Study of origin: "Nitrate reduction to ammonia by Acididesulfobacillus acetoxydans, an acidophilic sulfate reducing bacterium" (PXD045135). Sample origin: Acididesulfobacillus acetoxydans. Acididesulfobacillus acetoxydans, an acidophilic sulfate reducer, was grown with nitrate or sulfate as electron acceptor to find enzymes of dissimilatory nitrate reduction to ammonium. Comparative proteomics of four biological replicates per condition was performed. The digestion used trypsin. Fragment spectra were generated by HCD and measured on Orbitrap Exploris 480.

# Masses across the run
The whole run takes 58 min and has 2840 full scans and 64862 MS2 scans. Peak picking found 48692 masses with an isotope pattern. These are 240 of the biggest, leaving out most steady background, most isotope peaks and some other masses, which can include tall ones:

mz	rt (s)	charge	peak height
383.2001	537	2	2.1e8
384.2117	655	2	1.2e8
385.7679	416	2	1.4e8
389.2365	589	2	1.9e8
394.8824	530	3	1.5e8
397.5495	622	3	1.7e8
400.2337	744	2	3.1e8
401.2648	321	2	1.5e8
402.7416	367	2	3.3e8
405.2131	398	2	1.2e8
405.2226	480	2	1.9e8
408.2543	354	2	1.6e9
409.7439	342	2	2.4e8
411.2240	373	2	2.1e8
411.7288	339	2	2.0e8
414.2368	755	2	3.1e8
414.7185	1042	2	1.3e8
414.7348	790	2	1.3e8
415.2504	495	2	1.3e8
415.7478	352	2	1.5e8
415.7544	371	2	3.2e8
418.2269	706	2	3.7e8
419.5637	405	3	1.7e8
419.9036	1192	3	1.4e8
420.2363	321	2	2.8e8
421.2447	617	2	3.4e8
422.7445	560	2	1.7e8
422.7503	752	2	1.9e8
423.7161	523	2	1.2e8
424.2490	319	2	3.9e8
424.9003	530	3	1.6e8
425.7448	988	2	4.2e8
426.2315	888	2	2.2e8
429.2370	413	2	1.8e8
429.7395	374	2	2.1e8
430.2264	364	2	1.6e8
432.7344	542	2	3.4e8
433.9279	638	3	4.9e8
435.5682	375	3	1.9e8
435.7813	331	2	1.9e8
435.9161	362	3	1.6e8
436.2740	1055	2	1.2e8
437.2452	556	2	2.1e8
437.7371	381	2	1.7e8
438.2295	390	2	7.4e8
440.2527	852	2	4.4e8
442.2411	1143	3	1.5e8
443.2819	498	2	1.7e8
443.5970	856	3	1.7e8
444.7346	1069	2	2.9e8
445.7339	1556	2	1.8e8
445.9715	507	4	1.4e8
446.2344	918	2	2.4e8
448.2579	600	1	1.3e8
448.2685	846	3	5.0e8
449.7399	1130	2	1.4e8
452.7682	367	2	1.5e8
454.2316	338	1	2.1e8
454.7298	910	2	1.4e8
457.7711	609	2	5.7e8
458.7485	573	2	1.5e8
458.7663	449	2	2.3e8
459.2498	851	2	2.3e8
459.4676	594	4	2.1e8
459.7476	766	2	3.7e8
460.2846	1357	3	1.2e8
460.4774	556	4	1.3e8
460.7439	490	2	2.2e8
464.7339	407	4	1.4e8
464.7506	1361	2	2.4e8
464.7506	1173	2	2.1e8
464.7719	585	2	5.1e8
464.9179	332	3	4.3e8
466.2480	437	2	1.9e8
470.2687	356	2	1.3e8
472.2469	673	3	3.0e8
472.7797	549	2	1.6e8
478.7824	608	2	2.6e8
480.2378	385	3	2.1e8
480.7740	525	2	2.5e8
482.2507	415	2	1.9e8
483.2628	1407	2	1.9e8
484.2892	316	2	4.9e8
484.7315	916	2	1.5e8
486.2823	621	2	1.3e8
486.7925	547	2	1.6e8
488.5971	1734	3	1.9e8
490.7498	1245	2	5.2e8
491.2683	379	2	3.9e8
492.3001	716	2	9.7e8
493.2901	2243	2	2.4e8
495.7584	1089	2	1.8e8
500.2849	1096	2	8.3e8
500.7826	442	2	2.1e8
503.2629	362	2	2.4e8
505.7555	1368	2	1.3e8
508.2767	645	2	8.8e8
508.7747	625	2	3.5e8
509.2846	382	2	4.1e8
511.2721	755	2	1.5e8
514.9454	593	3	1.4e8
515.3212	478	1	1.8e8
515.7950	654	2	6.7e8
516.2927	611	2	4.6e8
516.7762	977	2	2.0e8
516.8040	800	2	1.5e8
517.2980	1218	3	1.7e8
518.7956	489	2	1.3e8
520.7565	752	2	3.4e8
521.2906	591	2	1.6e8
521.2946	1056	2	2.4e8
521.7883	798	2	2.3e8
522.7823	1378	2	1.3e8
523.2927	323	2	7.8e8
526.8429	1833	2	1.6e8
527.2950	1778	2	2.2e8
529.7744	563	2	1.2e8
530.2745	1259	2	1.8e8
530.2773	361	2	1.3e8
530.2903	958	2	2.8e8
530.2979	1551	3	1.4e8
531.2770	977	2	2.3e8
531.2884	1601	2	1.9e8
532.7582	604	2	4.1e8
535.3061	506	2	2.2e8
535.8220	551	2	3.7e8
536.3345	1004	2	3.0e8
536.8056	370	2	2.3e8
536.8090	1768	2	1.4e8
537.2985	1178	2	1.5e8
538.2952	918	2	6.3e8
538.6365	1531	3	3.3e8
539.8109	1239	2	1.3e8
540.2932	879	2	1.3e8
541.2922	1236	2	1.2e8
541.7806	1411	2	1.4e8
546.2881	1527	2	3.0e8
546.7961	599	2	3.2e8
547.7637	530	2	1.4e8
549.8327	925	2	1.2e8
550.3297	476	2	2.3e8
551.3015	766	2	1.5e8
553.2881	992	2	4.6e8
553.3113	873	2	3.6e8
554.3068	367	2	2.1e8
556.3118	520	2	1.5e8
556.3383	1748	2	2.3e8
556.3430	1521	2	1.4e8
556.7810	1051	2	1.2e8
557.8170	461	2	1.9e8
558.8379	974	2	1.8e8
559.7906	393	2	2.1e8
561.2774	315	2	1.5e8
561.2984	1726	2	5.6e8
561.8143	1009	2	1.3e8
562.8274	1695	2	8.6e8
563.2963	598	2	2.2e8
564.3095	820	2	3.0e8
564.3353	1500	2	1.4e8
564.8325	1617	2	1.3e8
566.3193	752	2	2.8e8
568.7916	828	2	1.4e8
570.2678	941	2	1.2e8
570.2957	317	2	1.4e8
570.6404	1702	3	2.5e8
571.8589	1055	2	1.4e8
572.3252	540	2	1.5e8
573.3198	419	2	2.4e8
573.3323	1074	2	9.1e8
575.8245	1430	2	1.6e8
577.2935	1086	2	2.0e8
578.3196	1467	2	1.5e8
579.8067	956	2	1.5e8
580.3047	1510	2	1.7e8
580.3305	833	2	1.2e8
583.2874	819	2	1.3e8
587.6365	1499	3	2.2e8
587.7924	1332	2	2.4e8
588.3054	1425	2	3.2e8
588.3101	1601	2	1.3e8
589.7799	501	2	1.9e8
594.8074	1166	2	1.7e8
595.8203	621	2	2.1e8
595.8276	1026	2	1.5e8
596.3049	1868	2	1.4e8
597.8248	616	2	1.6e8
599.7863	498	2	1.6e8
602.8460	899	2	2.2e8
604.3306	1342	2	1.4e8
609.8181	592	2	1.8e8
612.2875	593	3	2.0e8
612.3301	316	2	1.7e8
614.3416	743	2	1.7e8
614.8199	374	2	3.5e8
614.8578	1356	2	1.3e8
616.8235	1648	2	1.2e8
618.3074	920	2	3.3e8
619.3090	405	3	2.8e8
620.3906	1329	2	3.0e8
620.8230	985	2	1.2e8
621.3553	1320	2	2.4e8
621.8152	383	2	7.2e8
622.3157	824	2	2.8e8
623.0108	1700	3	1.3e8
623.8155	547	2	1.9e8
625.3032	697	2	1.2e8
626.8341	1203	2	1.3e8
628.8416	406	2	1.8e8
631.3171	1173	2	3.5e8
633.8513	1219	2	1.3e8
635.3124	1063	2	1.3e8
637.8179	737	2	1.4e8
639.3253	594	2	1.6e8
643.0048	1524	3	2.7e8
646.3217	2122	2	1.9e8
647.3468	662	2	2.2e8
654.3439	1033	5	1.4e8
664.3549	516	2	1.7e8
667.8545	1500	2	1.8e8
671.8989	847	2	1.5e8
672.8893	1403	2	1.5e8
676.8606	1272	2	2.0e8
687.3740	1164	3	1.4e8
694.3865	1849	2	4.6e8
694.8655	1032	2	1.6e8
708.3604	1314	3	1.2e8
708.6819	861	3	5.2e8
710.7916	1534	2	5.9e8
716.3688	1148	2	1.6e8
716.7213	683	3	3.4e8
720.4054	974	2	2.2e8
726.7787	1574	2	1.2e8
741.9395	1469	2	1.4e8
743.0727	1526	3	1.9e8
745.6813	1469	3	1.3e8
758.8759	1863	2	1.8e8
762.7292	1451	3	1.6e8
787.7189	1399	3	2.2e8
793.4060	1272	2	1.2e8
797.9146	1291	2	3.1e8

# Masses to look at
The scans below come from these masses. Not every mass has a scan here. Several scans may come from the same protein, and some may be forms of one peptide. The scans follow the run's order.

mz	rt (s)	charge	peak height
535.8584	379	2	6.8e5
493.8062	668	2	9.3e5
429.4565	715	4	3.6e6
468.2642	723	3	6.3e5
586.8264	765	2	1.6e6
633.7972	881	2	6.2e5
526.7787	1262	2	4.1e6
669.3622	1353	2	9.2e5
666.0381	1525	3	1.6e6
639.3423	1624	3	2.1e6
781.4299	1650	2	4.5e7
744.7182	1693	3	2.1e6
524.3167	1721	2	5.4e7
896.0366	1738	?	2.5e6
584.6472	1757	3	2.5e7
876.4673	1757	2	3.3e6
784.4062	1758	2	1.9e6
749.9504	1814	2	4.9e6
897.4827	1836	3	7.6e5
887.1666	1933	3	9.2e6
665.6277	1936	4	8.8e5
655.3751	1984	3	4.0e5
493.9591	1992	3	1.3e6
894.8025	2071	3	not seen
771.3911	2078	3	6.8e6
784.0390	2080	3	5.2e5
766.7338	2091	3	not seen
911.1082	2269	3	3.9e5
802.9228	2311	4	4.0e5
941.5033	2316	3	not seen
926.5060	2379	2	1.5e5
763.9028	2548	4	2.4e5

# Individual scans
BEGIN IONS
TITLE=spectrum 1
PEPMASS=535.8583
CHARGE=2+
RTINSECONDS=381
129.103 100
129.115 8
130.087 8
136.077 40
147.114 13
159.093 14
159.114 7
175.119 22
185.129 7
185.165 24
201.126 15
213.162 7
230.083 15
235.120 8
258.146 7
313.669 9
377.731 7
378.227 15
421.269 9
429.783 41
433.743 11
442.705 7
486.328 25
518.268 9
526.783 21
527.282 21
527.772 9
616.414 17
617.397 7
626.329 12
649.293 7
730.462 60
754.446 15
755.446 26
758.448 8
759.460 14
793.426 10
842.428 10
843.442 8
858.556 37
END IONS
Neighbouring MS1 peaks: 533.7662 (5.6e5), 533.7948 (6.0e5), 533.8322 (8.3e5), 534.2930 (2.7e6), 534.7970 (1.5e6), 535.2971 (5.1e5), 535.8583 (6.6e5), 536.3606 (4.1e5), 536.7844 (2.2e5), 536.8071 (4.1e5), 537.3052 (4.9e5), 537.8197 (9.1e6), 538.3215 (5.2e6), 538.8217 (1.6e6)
Hits: {"VLKNTLVKR": "secure, 99%"}
Source protein: Large ribosomal subunit protein uL10 (rplJ, A0A8S0WWA0)
Matched peaks: 175.119: y1+, 616.414: y5+, 730.462: y6+, 858.556: y7+, 429.783: y7++, 486.328: y8++, 213.162: b2+, 421.269: y7-NH3++, 185.165: a2+, 129.115: Imm-R

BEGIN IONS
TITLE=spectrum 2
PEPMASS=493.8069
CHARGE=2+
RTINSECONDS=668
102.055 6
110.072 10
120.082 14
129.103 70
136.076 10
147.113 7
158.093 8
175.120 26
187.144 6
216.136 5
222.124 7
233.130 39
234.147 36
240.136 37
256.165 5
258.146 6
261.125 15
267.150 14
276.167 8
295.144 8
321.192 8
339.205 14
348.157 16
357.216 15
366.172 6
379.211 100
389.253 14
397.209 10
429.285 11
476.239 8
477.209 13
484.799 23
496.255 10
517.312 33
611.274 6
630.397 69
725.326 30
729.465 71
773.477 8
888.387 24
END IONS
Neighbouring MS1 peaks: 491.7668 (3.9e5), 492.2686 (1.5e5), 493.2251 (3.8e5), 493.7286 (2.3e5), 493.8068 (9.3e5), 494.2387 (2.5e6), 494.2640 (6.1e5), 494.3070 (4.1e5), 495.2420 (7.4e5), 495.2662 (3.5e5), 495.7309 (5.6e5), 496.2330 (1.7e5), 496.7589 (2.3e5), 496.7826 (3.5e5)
Hits: {"EKVLQLTR": "secure, 99%"}
Source protein: GTPase Era (era, A0A8S0W5U0)
Matched peaks: 175.120: y1+, 276.167: y2+, 389.253: y3+, 517.312: y4+, 630.397: y5+, 729.465: y6+, 429.285: y7++, 258.146: b2+, 357.216: b3+, 158.093: y1-NH3+, 240.136: b2-H2O+, 339.205: b3-H2O+, 102.055: a1+, 484.799: prec-H2O++

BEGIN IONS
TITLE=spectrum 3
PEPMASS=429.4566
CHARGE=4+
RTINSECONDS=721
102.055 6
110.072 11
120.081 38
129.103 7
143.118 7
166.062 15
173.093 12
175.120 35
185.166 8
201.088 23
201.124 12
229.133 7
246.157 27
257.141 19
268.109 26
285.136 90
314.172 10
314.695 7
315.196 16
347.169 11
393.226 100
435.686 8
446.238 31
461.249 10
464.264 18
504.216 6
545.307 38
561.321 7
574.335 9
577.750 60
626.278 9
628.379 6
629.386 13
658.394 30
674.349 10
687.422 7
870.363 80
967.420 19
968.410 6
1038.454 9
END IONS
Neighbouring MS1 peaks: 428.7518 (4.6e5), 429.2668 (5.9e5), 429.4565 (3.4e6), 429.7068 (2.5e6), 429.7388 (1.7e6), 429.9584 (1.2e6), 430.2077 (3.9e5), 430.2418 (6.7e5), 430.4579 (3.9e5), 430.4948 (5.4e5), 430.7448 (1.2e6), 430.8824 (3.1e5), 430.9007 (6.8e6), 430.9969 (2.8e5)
Hits: {"FHPEEERNDPAFAR": "probable, 90%"}
Source protein: Phosphoglycerate kinase (pgk, A0A8S0WDY2)
Matched peaks: 175.120: y1+, 246.157: y2+, 393.226: y3+, 464.264: y4+, 561.321: y5+, 285.136: b2+, 577.750: b9++, 626.278: b10++, 229.133: y2-NH3+, 257.141: a2+, 102.055: Imm-E, 110.072: Imm-H, 120.081: Imm-F

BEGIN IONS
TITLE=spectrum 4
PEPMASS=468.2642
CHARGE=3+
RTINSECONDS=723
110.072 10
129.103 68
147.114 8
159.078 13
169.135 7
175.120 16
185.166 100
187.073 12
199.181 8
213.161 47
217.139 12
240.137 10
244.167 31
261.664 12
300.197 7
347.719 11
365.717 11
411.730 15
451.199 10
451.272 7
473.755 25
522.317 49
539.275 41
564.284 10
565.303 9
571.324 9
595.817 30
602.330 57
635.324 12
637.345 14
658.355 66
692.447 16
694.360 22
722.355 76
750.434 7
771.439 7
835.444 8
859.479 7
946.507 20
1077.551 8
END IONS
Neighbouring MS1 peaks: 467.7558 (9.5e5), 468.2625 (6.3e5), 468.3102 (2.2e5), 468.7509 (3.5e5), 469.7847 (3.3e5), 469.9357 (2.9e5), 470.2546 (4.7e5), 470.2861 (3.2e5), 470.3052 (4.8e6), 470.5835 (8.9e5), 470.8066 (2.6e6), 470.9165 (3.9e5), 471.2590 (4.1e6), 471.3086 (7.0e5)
Hits: {"VLIMSEKPQTTR": "secure, 99%"}
Source protein: GTPase Era (era, A0A8S0W5U0)
Matched peaks: 175.120: y1+, 602.330: y5+, 365.717: y6++, 946.507: y8+, 473.755: y8++, 1077.551: y9+, 539.275: y9++, 595.817: y10++, 213.161: b2+, 185.166: a2+
Probably mixed in: VLSAIEM[Oxidation]R/2 at m/z 467.76, with 300.197: b3+, 451.199: y3+, 564.284: y4+, 635.324: y5+, 722.355: y6+, 835.444: y7+

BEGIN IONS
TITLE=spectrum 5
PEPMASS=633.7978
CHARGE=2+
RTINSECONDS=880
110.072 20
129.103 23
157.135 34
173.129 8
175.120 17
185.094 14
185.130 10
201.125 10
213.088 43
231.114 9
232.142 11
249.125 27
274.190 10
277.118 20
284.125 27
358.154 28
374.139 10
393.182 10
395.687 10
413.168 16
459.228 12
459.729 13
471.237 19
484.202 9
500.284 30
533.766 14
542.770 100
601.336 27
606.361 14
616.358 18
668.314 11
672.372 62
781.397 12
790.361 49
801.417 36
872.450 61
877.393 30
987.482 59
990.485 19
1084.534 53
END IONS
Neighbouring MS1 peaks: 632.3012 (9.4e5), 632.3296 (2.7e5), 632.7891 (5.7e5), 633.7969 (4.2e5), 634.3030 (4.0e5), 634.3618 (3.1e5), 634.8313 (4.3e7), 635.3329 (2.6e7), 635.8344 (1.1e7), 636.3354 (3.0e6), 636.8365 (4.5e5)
Hits: {"EFLSPENSESK": "probable, 90%"}
Source protein: RNA polymerase sigma factor 54 interaction domain protein (DEACI_1802, A0A8S0W7U7)
Matched peaks: 790.361: y7+, 395.687: y7++, 877.393: y8+, 990.485: y9+, 277.118: b2+, 129.103: y1-H2O+, 459.228: b4-H2O+, 249.125: a2+

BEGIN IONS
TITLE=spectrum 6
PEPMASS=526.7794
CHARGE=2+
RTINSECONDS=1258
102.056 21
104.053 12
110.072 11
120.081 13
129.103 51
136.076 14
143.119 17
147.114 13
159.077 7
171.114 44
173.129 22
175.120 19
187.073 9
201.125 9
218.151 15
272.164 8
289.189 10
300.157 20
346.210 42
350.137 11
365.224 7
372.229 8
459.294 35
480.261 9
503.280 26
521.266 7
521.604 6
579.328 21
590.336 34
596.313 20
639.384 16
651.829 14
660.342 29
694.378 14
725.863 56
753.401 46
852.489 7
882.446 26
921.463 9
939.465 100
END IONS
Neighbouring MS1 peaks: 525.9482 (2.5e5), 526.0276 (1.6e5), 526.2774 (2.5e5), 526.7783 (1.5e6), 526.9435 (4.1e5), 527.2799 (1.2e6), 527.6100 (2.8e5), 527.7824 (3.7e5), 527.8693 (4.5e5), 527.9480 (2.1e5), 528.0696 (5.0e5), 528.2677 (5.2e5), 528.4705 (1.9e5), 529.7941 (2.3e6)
Hits: {"LGEYMLGAAK": "secure, 99%"}
Source protein: GTPase Era (era, A0A8S0W5U0)
Matched peaks: 147.114: y1+, 218.151: y2+, 289.189: y3+, 346.210: y4+, 459.294: y5+, 590.336: y6+, 753.401: y7+, 882.446: y8+, 939.465: y9+, 171.114: b2+, 300.157: b3+, 129.103: y1-H2O+, 201.125: y2-NH3+, 921.463: y9-H2O+, 143.119: a2+, 272.164: a3+, 159.077: int. GE-CO, 187.073: int. GE, 350.137: int. GEY, 102.056: Imm-E, 104.053: Imm-M, 136.076: Imm-Y

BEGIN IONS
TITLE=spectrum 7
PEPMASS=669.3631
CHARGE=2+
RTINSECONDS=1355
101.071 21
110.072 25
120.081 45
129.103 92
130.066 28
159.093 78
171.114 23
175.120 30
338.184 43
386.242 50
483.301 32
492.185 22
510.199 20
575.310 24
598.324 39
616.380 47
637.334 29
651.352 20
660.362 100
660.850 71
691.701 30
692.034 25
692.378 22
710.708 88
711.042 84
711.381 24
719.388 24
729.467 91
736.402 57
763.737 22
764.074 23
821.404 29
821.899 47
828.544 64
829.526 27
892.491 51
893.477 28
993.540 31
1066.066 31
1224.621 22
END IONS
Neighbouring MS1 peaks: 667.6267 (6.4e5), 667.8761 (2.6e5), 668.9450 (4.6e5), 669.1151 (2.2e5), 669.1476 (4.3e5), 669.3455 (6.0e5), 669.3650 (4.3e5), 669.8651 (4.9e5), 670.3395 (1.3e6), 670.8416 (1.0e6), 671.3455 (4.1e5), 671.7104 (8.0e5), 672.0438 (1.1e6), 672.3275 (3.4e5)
Hits: {"LGSSTGVVLADYR": "secure, 99%"}
Source protein: Large ribosomal subunit protein uL10 (rplJ, A0A8S0WWA0)
Matched peaks: 175.120: y1+, 338.184: y2+, 637.334: y5+, 736.402: y6+, 892.491: y8+, 993.540: y9+, 1224.621: y12+, 171.114: b2+, 660.850: prec-NH3++

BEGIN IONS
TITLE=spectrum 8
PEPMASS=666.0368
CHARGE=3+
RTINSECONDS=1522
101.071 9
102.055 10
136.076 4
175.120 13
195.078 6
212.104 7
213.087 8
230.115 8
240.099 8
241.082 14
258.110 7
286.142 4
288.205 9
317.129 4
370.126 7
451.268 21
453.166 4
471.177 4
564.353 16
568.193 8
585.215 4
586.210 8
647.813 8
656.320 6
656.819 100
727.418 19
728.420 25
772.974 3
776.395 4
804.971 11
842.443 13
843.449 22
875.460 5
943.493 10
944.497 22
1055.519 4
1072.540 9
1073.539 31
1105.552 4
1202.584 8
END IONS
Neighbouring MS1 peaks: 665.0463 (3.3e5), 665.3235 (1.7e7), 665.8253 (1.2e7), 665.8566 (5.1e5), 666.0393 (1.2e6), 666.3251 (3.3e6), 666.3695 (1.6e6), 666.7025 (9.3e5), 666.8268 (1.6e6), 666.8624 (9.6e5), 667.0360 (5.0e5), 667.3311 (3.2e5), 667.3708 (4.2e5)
Hits: {"GMQAPLAGM[Oxidation]VNVLQGPIRK": "uncertain, 60%"}
Source protein: Large ribosomal subunit protein uL10 (rplJ, A0A8S0WWA0), if the peptide is right
Matched peaks: 804.971: y15++, 317.129: b3+, 101.071: Imm-Q
Probably mixed in: QEETDYLYLR/2 at m/z 665.32, with 175.120: y1+, 258.110: b2+, 288.205: y2+, 451.268: y3+, 564.353: y4+, 727.418: y5+, 842.443: y6+, 943.493: y7+

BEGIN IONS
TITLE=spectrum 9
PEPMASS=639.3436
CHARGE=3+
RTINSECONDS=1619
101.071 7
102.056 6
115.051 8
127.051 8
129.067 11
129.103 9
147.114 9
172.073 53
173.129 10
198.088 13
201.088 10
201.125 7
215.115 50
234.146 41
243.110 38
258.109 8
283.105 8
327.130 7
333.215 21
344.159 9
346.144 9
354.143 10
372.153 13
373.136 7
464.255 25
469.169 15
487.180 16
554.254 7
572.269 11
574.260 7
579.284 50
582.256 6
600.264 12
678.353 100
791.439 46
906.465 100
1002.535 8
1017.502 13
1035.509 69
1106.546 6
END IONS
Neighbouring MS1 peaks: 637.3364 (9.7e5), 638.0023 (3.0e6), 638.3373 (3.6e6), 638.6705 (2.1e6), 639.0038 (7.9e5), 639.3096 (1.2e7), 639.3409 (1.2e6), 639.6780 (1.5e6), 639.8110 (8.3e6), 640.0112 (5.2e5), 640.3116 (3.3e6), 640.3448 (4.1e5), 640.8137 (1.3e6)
Hits: {"SLLEEDKVPLAQDLM[Oxidation]AK": "uncertain, 60%"}
Source protein: Phosphoglycerate kinase (pgk, A0A8S0WDY2), if the peptide is right
Matched peaks: 147.114: y1+, 1002.535: y9+, 201.125: b2+, 129.103: y1-H2O+, 906.465: y16-NH3++, 173.129: a2+, 101.071: Imm-Q, 102.056: Imm-E
Probably mixed in: GGGAEDIVDMVSK/2 at m/z 639.31, with 115.051: b2+, 172.073: b3+, 234.146: y2+, 243.110: b4+, 333.215: y3+, 372.153: b5+, 464.255: y4+, 487.180: b6+, 579.284: y5+, 600.264: b7+, 678.353: y6+, 791.439: y7+, 1035.509: y9+, 1106.546: y10+

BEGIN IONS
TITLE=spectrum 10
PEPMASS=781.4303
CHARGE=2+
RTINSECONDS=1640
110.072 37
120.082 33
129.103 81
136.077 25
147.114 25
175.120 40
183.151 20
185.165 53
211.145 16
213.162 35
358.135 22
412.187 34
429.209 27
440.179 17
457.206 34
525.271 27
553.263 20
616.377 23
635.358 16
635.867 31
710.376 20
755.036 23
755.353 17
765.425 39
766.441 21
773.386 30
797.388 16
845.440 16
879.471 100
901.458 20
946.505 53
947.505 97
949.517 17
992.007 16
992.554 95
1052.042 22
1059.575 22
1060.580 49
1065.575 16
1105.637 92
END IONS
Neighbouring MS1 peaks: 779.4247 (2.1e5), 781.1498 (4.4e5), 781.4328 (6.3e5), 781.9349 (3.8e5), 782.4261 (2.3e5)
Hits: {"AGDNVLINGVVYTAR": "probable, 90%"}
Source protein: Fumarate hydratase (DEACI_0124, A0A8S0W1L4)
Matched peaks: 175.120: y1+, 765.425: y7+, 879.471: y8+, 992.554: y9+, 1105.637: y10+, 358.135: b4+, 457.206: b5+, 440.179: b5-NH3+, 553.263: b6-NH3+, 429.209: a5+, 136.077: Imm-Y

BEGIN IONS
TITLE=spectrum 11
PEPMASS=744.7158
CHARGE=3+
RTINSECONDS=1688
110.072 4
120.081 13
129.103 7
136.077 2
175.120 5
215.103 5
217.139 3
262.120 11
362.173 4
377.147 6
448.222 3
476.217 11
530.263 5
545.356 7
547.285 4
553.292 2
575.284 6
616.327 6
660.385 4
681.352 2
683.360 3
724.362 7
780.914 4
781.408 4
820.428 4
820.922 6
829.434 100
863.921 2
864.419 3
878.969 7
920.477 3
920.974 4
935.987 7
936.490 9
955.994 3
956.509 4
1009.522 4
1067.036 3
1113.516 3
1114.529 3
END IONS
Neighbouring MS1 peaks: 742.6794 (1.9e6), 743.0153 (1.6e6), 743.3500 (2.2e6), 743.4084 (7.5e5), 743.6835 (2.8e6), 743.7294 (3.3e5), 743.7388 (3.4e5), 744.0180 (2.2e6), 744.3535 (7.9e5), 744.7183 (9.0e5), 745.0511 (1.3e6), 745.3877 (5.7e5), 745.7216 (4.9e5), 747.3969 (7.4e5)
Hits: {"VDFNVPLSEGGQITDDTRIR": "secure, 99%"}
Source protein: Phosphoglycerate kinase (pgk, A0A8S0WDY2)
Matched peaks: 175.120: y1+, 545.356: y4+, 660.385: y5+, 616.327: y11++, 724.362: y13++, 780.914: y14++, 829.434: y15++, 878.969: y16++, 935.987: y17++, 1009.522: y18++, 1067.036: y19++, 215.103: b2+, 362.173: b3+, 476.217: b4+, 575.284: b5+, 820.428: y15-H2O++, 820.922: y15-NH3++, 448.222: a4+, 262.120: int. FN, 377.147: int. DFN, 120.081: Imm-F, 781.408: y14++ isotope, 936.490: y17++ isotope

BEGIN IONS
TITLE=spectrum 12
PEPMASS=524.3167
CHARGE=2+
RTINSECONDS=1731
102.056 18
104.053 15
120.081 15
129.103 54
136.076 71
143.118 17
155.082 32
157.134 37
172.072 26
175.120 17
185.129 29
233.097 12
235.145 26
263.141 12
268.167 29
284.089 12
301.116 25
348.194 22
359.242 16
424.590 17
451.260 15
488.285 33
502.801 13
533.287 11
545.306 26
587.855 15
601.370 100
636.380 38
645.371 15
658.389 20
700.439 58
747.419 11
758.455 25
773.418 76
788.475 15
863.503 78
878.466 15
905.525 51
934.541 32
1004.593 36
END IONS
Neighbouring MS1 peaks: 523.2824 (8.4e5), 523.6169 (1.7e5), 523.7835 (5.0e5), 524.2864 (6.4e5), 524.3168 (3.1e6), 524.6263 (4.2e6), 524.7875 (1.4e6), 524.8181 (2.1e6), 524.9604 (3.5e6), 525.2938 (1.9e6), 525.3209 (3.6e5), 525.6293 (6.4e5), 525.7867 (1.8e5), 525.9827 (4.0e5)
Hits: {"LAYVLEAIR": "secure, 99%"}
Source protein: Large ribosomal subunit protein uL10 (rplJ, A0A8S0WWA0)
Matched peaks: 175.120: y1+, 359.242: y3+, 488.285: y4+, 601.370: y5+, 700.439: y6+, 863.503: y7+, 934.541: y8+, 185.129: b2+, 348.194: b3+, 157.134: a2+, 235.145: int. YV-CO, 263.141: int. YV, 102.056: Imm-E, 136.076: Imm-Y
Probably mixed in: NGEPGIVFLDRLNK/3 at m/z 524.63, with 172.072: b2+, 301.116: b3+, 645.371: y5+, 758.455: y6+, 905.525: y7+, 1004.593: y8+

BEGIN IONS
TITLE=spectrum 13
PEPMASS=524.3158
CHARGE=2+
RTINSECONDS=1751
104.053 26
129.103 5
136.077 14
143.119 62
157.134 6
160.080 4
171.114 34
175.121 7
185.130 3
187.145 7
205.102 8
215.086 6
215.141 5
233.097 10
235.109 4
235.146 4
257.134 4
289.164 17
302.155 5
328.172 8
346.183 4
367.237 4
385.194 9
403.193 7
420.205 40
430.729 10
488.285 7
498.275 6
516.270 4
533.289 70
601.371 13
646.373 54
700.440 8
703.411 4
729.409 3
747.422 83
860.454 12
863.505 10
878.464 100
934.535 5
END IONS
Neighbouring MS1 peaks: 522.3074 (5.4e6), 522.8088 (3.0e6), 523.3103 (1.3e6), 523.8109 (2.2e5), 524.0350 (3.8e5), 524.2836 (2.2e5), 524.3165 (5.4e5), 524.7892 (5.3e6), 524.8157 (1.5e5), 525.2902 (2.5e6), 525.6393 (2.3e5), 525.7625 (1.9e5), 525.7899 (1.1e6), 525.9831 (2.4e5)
The same precursor as scan 12 and at about the same time. The peaks in common include scan 12's b2+, y1+, y4+, y5+, y6+, y7+ and y8+.
Hits: {"LAYVLEAIR": "probable, 90%"}
Source protein: Large ribosomal subunit protein uL10 (rplJ, A0A8S0WWA0)
Matched peaks: 175.121: y1+, 488.285: y4+, 601.371: y5+, 700.440: y6+, 863.505: y7+, 934.535: y8+, 185.130: b2+, 157.134: a2+, 136.077: Imm-Y
Probably mixed in: AVMTLLMGGR/2 at m/z 524.79, with 171.114: b2+, 289.164: y3+, 302.155: b3+, 420.205: y4+, 533.289: y5+, 646.373: y6+, 747.422: y7+, 878.464: y8+

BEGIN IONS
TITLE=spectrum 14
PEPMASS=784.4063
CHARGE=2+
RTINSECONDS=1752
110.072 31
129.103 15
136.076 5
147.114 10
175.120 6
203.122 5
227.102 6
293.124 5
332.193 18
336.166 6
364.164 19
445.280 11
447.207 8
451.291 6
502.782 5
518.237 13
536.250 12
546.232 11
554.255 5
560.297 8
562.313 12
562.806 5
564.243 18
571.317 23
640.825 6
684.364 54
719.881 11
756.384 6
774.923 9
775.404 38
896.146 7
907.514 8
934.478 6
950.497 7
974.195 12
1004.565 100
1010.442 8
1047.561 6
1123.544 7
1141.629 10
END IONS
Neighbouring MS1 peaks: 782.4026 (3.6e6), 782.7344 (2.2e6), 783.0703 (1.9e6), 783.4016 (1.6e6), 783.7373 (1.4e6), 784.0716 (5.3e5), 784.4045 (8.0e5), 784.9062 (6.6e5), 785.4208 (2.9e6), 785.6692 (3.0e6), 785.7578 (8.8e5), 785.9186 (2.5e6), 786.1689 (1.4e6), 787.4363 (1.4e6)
Hits: {"EAPEHPFMAIIGGAK": "secure, 99%"}
Source protein: Phosphoglycerate kinase (pgk, A0A8S0WDY2)
Matched peaks: 147.114: y1+, 332.193: y4+, 445.280: y5+, 907.514: y9+, 1004.565: y10+, 502.782: y10++, 1141.629: y11+, 571.317: y11++, 684.364: y13++, 719.881: y14++, 564.243: b5+, 1010.442: b9+, 1123.544: b10+, 129.103: y1-H2O+, 562.806: y11-NH3++, 546.232: b5-H2O+, 536.250: a5+, 775.404: prec-H2O++, 227.102: int. PE, 364.164: int. PEH, 447.207: int. PFMA, 560.297: int. PFMAI, 110.072: Imm-H

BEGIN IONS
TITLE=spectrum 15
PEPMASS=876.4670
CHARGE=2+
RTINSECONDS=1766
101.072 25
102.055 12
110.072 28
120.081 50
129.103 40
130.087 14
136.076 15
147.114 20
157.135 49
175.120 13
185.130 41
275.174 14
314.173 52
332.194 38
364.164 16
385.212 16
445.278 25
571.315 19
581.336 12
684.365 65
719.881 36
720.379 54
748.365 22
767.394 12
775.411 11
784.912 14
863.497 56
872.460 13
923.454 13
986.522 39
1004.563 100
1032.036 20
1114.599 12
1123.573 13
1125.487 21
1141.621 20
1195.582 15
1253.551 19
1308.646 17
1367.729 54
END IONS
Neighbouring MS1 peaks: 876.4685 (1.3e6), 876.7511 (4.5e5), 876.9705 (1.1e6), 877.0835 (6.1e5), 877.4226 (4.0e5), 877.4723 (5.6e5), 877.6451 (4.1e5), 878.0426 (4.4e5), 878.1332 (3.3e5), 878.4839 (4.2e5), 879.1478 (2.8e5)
Compared with scan 14, the neutral mass is about 184.12 Da heavier. The two peak together, so the shorter may have broken off the longer in the ion source. The peaks in common include that scan's y1+, y4+, y5+, y10+, y11+, y11++, y13++ and y14++. Moved by the same mass: that scan's b5+ to 748.365 (b7+ here).
Hits: {"ALEAPEHPFMAIIGGAK": "secure, 99%"}
Source protein: Phosphoglycerate kinase (pgk, A0A8S0WDY2)
Matched peaks: 147.114: y1+, 275.174: y3+, 332.194: y4+, 445.278: y5+, 1004.563: y10+, 1141.621: y11+, 571.315: y11++, 1367.729: y13+, 684.365: y13++, 719.881: y14++, 185.130: b2+, 314.173: b3+, 385.212: b4+, 748.365: b7+, 129.103: y1-H2O+, 130.087: y1-NH3+, 157.135: a2+, 364.164: int. PEH, 102.055: Imm-E, 110.072: Imm-H, 120.081: Imm-F, 720.379: y14++ isotope

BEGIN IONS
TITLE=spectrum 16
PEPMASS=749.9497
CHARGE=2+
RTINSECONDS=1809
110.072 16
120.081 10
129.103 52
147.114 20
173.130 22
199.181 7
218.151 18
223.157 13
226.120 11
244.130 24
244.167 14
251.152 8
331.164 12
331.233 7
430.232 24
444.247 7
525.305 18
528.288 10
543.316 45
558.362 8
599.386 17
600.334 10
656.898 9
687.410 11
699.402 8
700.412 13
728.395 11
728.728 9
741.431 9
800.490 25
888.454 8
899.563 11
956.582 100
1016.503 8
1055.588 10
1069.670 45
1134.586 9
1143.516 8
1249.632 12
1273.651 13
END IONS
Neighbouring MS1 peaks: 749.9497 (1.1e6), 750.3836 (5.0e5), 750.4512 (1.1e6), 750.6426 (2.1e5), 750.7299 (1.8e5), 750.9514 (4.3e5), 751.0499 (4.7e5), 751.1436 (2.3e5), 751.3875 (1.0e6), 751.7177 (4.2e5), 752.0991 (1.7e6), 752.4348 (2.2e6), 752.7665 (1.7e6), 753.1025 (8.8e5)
Hits: {"VSDKIGVIENLLAK": "secure, 99%"}
Source protein: Phosphoglycerate kinase (pgk, A0A8S0WDY2)
Matched peaks: 147.114: y1+, 218.151: y2+, 331.233: y3+, 558.362: y5+, 687.410: y6+, 800.490: y7+, 899.563: y8+, 956.582: y9+, 1069.670: y10+, 599.386: y11++, 656.898: y12++, 700.412: y13++, 430.232: b4+, 543.316: b5+, 600.334: b6+, 699.402: b7+, 1055.588: b10+, 528.288: b10++, 129.103: y1-H2O+, 525.305: b5-H2O+, 741.431: prec-NH3++, 244.130: int. DK, 331.164: int. SDK, 444.247: int. SDKI

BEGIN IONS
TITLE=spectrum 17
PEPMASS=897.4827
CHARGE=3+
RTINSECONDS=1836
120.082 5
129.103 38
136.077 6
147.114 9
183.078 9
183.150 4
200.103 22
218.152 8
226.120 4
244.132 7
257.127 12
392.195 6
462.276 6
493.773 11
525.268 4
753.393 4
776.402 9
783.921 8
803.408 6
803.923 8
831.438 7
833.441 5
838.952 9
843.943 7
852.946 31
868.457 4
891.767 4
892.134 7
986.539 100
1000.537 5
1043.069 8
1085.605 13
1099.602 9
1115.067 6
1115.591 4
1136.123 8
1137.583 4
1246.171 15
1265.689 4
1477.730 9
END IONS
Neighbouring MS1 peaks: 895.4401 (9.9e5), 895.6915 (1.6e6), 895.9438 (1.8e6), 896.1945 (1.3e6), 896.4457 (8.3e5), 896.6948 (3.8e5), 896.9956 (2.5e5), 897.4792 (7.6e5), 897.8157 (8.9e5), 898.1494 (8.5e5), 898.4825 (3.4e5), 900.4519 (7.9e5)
Hits: {"AQGYSVGKSLLEEDKVPLAQDLMAK": "probable, 90%"}
Source protein: Phosphoglycerate kinase (pgk, A0A8S0WDY2)
Matched peaks: 147.114: y1+, 218.152: y2+, 462.276: y4+, 776.402: y7+, 986.539: y9+, 493.773: y9++, 1085.605: y10+, 1043.069: y19++, 1136.123: y21++, 1246.171: y23++, 200.103: b2+, 257.127: b3+, 1477.730: b14+, 803.408: b15++, 852.946: b16++, 1115.067: b21++, 129.103: y1-H2O+, 183.078: b2-NH3+, 843.943: b16-H2O++, 244.132: int. DK, 525.268: int. PLAQD, 136.077: Imm-Y

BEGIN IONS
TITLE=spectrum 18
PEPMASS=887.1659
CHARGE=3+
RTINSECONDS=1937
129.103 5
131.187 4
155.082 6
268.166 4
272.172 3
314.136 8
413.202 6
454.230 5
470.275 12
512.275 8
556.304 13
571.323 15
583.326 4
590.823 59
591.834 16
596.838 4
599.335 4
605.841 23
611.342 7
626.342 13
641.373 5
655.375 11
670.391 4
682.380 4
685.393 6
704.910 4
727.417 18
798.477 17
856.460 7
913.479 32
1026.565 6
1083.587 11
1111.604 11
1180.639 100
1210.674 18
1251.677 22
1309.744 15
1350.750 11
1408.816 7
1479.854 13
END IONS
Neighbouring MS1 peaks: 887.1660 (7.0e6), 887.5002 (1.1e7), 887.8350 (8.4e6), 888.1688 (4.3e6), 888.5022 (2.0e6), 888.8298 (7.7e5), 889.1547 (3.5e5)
Hits: {"AKGVSLELPTDVVVAPGLGEGVTPTPR": "secure, 99%"}
Source protein: Phosphoglycerate kinase (pgk, A0A8S0WDY2)
Matched peaks: 272.172: y2+, 470.275: y4+, 571.323: y5+, 670.391: y6+, 727.417: y7+, 856.460: y8+, 913.479: y9+, 1026.565: y10+, 1083.587: y11+, 1180.639: y12+, 590.823: y12++, 1251.677: y13+, 626.342: y13++, 1350.750: y14+, 685.393: b7+, 798.477: b8+, 1111.604: b11+, 556.304: b11++, 1210.674: b12+, 605.841: b12++, 1309.744: b13+, 655.375: b13++, 1408.816: b14+, 704.910: b14++, 1479.854: b15+, 596.838: b12-H2O++, 155.082: int. PG, 268.166: int. VAP, 314.136: int. PTD, 413.202: int. PTDV, 454.230: int. PGLGE, 512.275: int. PTDVV, 611.342: int. PTDVVV

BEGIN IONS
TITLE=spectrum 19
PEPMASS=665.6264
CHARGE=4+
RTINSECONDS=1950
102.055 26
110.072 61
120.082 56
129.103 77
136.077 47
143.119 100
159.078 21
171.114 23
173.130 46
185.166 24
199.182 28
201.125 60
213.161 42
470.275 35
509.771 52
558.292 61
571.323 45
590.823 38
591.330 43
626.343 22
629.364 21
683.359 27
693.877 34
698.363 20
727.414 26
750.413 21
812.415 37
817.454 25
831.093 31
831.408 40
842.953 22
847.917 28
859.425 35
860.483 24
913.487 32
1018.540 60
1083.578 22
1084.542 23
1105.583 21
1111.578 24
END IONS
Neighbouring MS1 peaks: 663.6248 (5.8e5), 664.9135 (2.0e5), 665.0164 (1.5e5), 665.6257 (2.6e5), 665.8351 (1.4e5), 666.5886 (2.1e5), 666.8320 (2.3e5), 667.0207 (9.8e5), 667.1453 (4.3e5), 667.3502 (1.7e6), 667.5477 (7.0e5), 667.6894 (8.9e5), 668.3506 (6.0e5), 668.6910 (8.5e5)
The same neutral mass as scan 18, at another charge and at about the same time. Shared peaks include scan 18's y4+, y5+, y7+, y9+, y11+, y12++ and y13++.
Hits: {"AKGVSLELPTDVVVAPGLGEGVTPTPR": "probable, 90%"}
Source protein: Phosphoglycerate kinase (pgk, A0A8S0WDY2)
Matched peaks: 470.275: y4+, 571.323: y5+, 727.414: y7+, 913.487: y9+, 1083.578: y11+, 590.823: y12++, 626.343: y13++, 817.454: b17++, 120.082: b3-H2O++, 102.055: Imm-E, 591.330: y12++ isotope

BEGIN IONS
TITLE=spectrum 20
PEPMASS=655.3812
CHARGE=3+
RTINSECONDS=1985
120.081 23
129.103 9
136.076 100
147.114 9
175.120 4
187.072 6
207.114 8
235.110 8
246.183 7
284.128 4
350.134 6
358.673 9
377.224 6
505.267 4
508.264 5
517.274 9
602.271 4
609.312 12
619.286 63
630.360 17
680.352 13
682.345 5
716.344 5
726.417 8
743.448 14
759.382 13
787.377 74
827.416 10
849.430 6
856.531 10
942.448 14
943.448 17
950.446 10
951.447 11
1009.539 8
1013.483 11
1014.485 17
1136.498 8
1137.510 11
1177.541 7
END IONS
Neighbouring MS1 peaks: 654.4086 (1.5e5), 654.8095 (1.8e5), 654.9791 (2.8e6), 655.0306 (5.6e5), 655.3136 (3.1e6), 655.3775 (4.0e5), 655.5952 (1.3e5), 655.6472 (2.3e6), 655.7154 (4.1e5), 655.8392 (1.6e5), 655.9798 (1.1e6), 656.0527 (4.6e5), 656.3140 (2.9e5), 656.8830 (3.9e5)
Hits: {"DAVAKLQPGEVLLLENVR": "probable, 90%"}
Source protein: Phosphoglycerate kinase (pgk, A0A8S0WDY2)
Matched peaks: 175.120: y1+, 517.274: y4+, 630.360: y5+, 743.448: y6+, 856.531: y7+, 187.072: b2+, 726.417: b7+, 1009.539: b10+, 505.267: b10++
Probably mixed in: RFEADPAYADFATMMVK/3 at m/z 654.98, with 147.114: y1+, 246.183: y2+, 377.224: y3+, 508.264: y4+, 609.312: y5+, 619.286: b5+, 680.352: y6+, 716.344: b6+, 787.377: b7+, 827.416: y7+, 942.448: y8+, 950.446: b8+, 1013.483: y9+

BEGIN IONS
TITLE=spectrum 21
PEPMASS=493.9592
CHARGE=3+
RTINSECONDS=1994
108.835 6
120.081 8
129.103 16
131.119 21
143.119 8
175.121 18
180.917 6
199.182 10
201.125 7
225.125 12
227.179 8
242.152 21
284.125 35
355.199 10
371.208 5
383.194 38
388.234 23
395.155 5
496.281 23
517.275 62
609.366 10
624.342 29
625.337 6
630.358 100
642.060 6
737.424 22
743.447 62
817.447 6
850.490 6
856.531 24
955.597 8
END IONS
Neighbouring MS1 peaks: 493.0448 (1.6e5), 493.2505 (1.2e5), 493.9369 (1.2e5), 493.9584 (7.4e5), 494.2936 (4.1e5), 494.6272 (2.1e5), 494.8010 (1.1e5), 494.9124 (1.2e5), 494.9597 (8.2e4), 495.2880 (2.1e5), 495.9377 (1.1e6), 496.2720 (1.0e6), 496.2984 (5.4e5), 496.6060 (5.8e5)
Against scan 20, the neutral mass is about 484.27 Da lighter. Shared peaks include that scan's y1+, y4+, y5+, y6+ and y7+. Moved by the same mass: scan 20's b7+ to 242.152 (b2+ here).
Hits: {"LQPGEVLLLENVR": "secure, 99%"}
Source protein: Phosphoglycerate kinase (pgk, A0A8S0WDY2)
Matched peaks: 175.121: y1+, 388.234: y3+, 517.275: y4+, 630.358: y5+, 743.447: y6+, 856.531: y7+, 955.597: y8+, 242.152: b2+, 624.342: b6+, 737.424: b7+, 371.208: y3-NH3+, 225.125: b2-NH3+, 199.182: int. LL-CO, 227.179: int. LL, 284.125: int. PGE, 383.194: int. PGEV, 496.281: int. PGEVL, 609.366: int. PGEVLL

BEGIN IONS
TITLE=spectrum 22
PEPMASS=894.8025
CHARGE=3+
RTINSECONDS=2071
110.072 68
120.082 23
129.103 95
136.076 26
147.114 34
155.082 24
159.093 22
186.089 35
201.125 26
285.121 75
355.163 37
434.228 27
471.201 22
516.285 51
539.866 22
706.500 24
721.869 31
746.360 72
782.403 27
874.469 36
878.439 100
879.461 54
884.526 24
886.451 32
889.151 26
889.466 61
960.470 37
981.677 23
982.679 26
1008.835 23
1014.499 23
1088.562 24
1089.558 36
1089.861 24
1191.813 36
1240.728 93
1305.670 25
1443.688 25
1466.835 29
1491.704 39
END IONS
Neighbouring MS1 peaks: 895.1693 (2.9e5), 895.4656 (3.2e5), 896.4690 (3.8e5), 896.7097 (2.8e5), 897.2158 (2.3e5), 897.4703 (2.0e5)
Hits: {"LIVKDFPAM[Oxidation]VIIDSEGNNLYETGK": "uncertain, 60%"}
Source protein: Fumarate hydratase (DEACI_0124, A0A8S0W1L4), if the peptide is right
Matched peaks: 147.114: y1+, 434.228: y4+, 884.526: b8+, 516.285: b9++, 129.103: y1-H2O+, 120.082: Imm-F, 136.076: Imm-Y

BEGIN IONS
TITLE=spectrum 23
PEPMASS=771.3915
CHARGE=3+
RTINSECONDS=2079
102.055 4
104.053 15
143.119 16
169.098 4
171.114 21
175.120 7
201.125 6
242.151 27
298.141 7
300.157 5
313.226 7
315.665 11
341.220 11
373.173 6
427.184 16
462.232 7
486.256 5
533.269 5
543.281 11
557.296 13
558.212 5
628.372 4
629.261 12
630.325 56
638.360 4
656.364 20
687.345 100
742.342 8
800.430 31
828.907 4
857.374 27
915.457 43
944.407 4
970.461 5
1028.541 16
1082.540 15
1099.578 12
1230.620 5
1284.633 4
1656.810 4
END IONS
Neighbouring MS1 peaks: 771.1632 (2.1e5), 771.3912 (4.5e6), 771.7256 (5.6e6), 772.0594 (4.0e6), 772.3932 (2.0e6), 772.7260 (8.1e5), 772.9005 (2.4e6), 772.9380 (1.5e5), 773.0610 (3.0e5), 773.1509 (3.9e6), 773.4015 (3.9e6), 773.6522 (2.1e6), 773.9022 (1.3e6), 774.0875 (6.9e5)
Hits: {"AVAVSDIPAEEMALDIGPASAER": "secure, 99%"}
Source protein: Phosphoglycerate kinase (pgk, A0A8S0WDY2)
Matched peaks: 175.120: y1+, 462.232: y4+, 533.269: y5+, 630.325: y6+, 315.665: y6++, 687.345: y7+, 800.430: y8+, 915.457: y9+, 1028.541: y10+, 1099.578: y11+, 1230.620: y12+, 1656.810: y16+, 828.907: y16++, 171.114: b2+, 242.151: b3+, 341.220: b4+, 543.281: b6+, 656.364: b7+, 1082.540: b11+, 638.360: b7-H2O+, 143.119: a2+, 313.226: a4+, 628.372: a7+, 169.098: int. PA, 298.141: int. PAE, 300.157: int. ALD, 373.173: int. AVSD, 427.184: int. PAEE, 629.261: int. PAEEMA, 102.055: Imm-E, 104.053: Imm-M

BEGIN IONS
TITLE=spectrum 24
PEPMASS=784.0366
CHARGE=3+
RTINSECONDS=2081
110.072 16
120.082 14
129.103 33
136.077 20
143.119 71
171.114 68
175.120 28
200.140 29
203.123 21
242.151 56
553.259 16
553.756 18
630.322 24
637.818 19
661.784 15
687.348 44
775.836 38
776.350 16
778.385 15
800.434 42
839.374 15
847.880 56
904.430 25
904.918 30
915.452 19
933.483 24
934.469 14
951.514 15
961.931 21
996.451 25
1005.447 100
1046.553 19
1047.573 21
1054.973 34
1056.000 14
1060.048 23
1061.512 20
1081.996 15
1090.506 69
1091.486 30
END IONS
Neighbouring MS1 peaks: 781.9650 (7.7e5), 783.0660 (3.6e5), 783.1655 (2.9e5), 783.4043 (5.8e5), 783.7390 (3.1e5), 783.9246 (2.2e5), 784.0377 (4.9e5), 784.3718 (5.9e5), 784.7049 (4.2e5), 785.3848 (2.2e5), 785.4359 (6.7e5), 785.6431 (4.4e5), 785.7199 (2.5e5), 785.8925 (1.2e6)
Compared with scan 23, this peptide measures about 37.94 Da heavier. The peaks in common include that scan's b2+, b3+, y1+, y6+, y7+, y8+ and y9+. Shifted by that mass, divided by the ion's charge: scan 23's y16++ to 847.880.
Hits: {"AVAVSDIPAEEMALDIGPASAER and a calcium ion in place of two protons (+37.947 Da), position not fixed by the fragments": "probable, 90%"}
Source protein: Phosphoglycerate kinase (pgk, A0A8S0WDY2)
Matched peaks: 175.120: y1+, 630.322: y6+, 687.348: y7+, 800.434: y8+, 915.452: y9+, 847.880: y16++, 904.430: y17++, 961.931: y18++, 1005.447: y19++, 1054.973: y20++, 1090.506: y21++, 171.114: b2+, 242.151: b3+, 839.374: y16-NH3++, 996.451: y19-H2O++, 1081.996: y21-NH3++, 143.119: a2+

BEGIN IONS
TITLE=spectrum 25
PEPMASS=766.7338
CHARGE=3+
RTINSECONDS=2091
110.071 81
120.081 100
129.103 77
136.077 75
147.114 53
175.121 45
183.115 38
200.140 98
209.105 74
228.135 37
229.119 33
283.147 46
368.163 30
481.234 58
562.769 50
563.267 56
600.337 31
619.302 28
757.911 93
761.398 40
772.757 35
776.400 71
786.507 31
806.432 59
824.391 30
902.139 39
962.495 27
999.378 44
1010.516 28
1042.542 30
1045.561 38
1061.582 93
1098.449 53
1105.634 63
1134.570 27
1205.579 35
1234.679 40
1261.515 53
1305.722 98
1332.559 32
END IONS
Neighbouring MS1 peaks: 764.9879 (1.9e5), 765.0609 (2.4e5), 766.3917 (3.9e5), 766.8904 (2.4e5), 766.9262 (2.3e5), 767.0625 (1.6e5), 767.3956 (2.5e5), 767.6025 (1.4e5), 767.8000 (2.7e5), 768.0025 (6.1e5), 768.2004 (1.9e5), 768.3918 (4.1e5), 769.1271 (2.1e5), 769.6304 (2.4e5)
Hits: {"AHASTEGVAHYIPAVAGFLMQK": "probable, 90%"}
Source protein: Phosphoglycerate kinase (pgk, A0A8S0WDY2)
Matched peaks: 147.114: y1+, 1061.582: y10+, 1045.561: y20++, 209.105: b2+, 824.391: b9+, 481.234: b10++, 562.769: b11++, 619.302: b12++, 129.103: y1-H2O+, 228.135: int. GVA, 110.071: Imm-H, 120.081: Imm-F, 136.077: Imm-Y, 563.267: b11++ isotope

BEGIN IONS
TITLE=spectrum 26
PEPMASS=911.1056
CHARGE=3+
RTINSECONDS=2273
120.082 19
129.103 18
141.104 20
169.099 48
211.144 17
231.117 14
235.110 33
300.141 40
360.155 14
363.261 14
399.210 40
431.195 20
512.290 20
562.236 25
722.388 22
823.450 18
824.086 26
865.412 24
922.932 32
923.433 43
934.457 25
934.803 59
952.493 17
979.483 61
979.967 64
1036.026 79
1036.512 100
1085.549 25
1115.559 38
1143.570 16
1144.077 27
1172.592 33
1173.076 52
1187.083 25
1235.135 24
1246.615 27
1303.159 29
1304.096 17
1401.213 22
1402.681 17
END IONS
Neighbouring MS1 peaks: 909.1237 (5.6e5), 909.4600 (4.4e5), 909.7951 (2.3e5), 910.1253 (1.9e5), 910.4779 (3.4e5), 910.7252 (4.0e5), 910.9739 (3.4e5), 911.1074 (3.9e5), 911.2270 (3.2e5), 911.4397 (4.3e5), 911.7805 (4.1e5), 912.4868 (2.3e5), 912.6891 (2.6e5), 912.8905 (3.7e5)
Hits: {"DFPAMVIIDSEGNNLYETGKAQYR": "probable, 90%"}
Source protein: Fumarate hydratase (DEACI_0124, A0A8S0W1L4)
Matched peaks: 722.388: y6+, 823.450: y7+, 952.493: y8+, 1115.559: y9+, 865.412: y15++, 922.932: y16++, 979.483: y17++, 1036.026: y18++, 1085.549: y19++, 1235.135: y22++, 360.155: b3+, 431.195: b4+, 562.236: b5+, 235.110: a2+, 300.141: int. PAM, 399.210: int. PAMV, 512.290: int. PAMVI, 120.082: Imm-F, 923.433: y16++ isotope

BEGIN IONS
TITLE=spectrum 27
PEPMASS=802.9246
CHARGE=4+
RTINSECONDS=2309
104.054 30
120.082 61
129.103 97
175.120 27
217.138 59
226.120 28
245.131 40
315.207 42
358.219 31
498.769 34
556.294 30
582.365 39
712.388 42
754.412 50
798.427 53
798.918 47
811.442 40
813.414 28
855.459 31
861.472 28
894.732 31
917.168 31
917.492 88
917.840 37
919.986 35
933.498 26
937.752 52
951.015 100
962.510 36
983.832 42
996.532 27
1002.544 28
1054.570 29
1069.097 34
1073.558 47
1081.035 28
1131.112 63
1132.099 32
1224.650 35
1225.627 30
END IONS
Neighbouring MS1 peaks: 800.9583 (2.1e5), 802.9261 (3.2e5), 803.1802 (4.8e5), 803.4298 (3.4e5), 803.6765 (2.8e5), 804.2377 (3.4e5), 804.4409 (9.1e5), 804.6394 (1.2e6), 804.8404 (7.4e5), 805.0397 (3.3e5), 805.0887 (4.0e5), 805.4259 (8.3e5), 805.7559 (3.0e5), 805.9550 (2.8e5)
Hits: {"RAAQEVGVQGLDPFLEGPTAVAFSADPVAPAK": "probable, 90%"}
Source protein: Large ribosomal subunit protein uL10 (rplJ, A0A8S0WWA0)
Matched peaks: 315.207: y3+, 582.365: y6+, 855.459: y9+, 1002.544: y10+, 1073.558: y11+, 556.294: b5+, 811.442: b8+, 996.532: b10+, 498.769: b10++, 1224.650: b12+, 129.103: y1-H2O+, 712.388: y15-H2O++, 798.427: prec-H2O++++, 358.219: int. PFL, 120.082: Imm-F

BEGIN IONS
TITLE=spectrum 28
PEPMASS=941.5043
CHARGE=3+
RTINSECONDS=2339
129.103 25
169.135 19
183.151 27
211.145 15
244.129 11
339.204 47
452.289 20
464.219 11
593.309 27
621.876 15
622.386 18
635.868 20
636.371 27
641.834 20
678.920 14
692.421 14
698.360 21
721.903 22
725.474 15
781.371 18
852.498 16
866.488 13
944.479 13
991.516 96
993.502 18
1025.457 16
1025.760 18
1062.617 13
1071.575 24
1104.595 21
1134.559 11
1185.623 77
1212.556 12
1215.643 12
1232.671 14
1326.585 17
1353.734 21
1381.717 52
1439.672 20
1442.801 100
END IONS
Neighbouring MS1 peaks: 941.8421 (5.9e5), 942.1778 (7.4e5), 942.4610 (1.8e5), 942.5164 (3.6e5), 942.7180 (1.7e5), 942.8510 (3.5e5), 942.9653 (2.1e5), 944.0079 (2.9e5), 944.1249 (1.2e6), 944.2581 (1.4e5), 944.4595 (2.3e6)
Hits: {"RLIVKDFPAMVIIDSEGNNLYETGK": "uncertain, 60%"}
Source protein: Fumarate hydratase (DEACI_0124, A0A8S0W1L4), if the peptide is right
Matched peaks: 1326.585: y12+, 1439.672: y13+, 725.474: b6+, 635.868: b11++, 692.421: b12++, 129.103: y1-H2O+, 991.516: b18-NH3++, 1104.595: b20-H2O++, 636.371: b11++ isotope

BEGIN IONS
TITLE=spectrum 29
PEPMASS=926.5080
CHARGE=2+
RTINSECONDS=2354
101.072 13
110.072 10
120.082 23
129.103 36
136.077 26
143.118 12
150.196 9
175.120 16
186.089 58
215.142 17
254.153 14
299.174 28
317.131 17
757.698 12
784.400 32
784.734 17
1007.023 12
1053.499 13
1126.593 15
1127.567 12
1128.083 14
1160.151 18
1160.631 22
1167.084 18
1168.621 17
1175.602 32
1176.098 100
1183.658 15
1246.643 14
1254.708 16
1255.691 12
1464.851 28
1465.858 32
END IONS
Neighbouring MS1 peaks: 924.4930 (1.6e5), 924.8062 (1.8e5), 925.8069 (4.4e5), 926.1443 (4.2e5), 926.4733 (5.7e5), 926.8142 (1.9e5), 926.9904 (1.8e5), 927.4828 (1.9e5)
Hits: {"GMQAPLAGMVNVLQGPIR": "probable, 90%"}
Source protein: Large ribosomal subunit protein uL10 (rplJ, A0A8S0WWA0)
Matched peaks: 175.120: y1+, 1183.658: y11+, 1254.708: y12+, 1464.851: y14+, 317.131: b3+, 1053.499: b11-NH3+, 101.072: Imm-Q, 1465.858: y14+ isotope

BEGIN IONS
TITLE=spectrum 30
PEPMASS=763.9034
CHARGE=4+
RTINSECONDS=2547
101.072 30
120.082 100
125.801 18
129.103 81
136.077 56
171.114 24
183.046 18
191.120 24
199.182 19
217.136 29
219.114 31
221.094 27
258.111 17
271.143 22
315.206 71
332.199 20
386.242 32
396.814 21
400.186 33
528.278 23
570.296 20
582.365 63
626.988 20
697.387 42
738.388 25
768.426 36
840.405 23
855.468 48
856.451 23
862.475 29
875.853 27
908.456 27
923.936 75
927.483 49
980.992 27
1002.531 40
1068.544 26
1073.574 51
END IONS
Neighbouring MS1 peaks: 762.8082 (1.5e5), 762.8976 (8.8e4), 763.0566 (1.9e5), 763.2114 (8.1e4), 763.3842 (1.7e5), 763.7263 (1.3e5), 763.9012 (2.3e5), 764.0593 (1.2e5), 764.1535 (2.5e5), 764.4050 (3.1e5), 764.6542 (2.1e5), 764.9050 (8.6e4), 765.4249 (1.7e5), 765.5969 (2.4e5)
Relative to scan 27, this peptide measures about 156.08 Da lighter. Recurring here: scan 27's y3+, y6+, y9+, y10+ and y11+. Moved by the same mass: scan 27's b12+ to 1068.544 (b11+ here).
Hits: {"AAQEVGVQGLDPFLEGPTAVAFSADPVAPAK": "probable, 90%"}
Source protein: Large ribosomal subunit protein uL10 (rplJ, A0A8S0WWA0)
Matched peaks: 315.206: y3+, 386.242: y4+, 582.365: y6+, 697.387: y7+, 768.426: y8+, 855.468: y9+, 1002.531: y10+, 1073.574: y11+, 271.143: b3+, 400.186: b4+, 1068.544: b11+, 129.103: y1-H2O+, 528.278: y11-H2O++, 171.114: int. GL, 191.120: int. AF-CO, 219.114: int. AF, 258.111: int. QE, 101.072: Imm-Q, 120.082: Imm-F

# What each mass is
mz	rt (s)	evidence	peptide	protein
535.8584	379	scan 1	VLKNTLVKR	rplJ
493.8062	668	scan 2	EKVLQLTR	era
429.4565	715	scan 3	FHPEEERNDPAFAR	pgk
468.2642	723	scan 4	VLIMSEKPQTTR	era
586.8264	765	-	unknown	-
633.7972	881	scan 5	EFLSPENSESK	RNA polymerase sigma factor 54 interaction domain protein (A0A8S0W7U7)
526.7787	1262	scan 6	LGEYMLGAAK	era
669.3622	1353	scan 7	LGSSTGVVLADYR	rplJ
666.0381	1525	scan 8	GMQAPLAGM[Oxidation]VNVLQGPIRK (uncertain)	rplJ, if the peptide is right
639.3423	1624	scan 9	SLLEEDKVPLAQDLM[Oxidation]AK (uncertain)	pgk, if the peptide is right
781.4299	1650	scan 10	AGDNVLINGVVYTAR	Fumarate hydratase (A0A8S0W1L4)
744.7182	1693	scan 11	VDFNVPLSEGGQITDDTRIR	pgk
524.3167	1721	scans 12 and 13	LAYVLEAIR	rplJ
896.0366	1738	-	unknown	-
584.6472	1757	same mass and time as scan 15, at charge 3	ALEAPEHPFMAIIGGAK	pgk
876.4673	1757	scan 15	ALEAPEHPFMAIIGGAK	pgk
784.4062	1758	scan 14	EAPEHPFMAIIGGAK	pgk
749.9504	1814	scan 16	VSDKIGVIENLLAK	pgk
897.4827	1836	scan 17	AQGYSVGKSLLEEDKVPLAQDLMAK	pgk
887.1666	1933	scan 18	AKGVSLELPTDVVVAPGLGEGVTPTPR	pgk
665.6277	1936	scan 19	AKGVSLELPTDVVVAPGLGEGVTPTPR	pgk
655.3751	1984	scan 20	DAVAKLQPGEVLLLENVR	pgk
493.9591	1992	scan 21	LQPGEVLLLENVR	pgk
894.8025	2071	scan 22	LIVKDFPAM[Oxidation]VIIDSEGNNLYETGK (uncertain)	Fumarate hydratase (A0A8S0W1L4), if the peptide is right
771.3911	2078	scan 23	AVAVSDIPAEEMALDIGPASAER	pgk
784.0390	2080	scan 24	AVAVSDIPAEEMALDIGPASAER with a calcium ion in place of two protons (+37.947 Da); the site is not settled	pgk
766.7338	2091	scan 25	AHASTEGVAHYIPAVAGFLMQK	pgk
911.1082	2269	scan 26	DFPAMVIIDSEGNNLYETGKAQYR	Fumarate hydratase (A0A8S0W1L4)
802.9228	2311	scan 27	RAAQEVGVQGLDPFLEGPTAVAFSADPVAPAK	rplJ
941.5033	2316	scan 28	RLIVKDFPAMVIIDSEGNNLYETGK (uncertain)	Fumarate hydratase (A0A8S0W1L4), if the peptide is right
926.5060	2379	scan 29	GMQAPLAGMVNVLQGPIR	rplJ
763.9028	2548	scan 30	AAQEVGVQGLDPFLEGPTAVAFSADPVAPAK	rplJ

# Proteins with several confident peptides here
- Scans 1, 7, 12, 13, 27, 29 and 30: 6 peptides of Large ribosomal subunit protein uL10 (rplJ, A0A8S0WWA0). These scans cover residues 18-30, 53-92, 140-157 and 159-167 of its 172 residues. Scan 8 may belong here too.
- Scans 2, 4 and 6: 3 peptides of GTPase Era (era, A0A8S0W5U0). These scans cover residues 37-48, 77-86 and 203-210 of its 300 residues.
- Scans 3, 11, 14, 15, 16, 17, 18, 19, 20, 21, 23, 24 and 25: 11 peptides of Phosphoglycerate kinase (pgk, A0A8S0WDY2). These scans cover residues 20-39, 102-133, 153-174, 182-212, 229-253 and 256-305 of its 397 residues. Scan 9 may belong here too.
- Scans 10 and 26: 2 peptides of Fumarate hydratase (DEACI_0124, A0A8S0W1L4). These scans cover residues 21-35 and 160-183 of its 185 residues. Scans 22 and 28 may belong here too.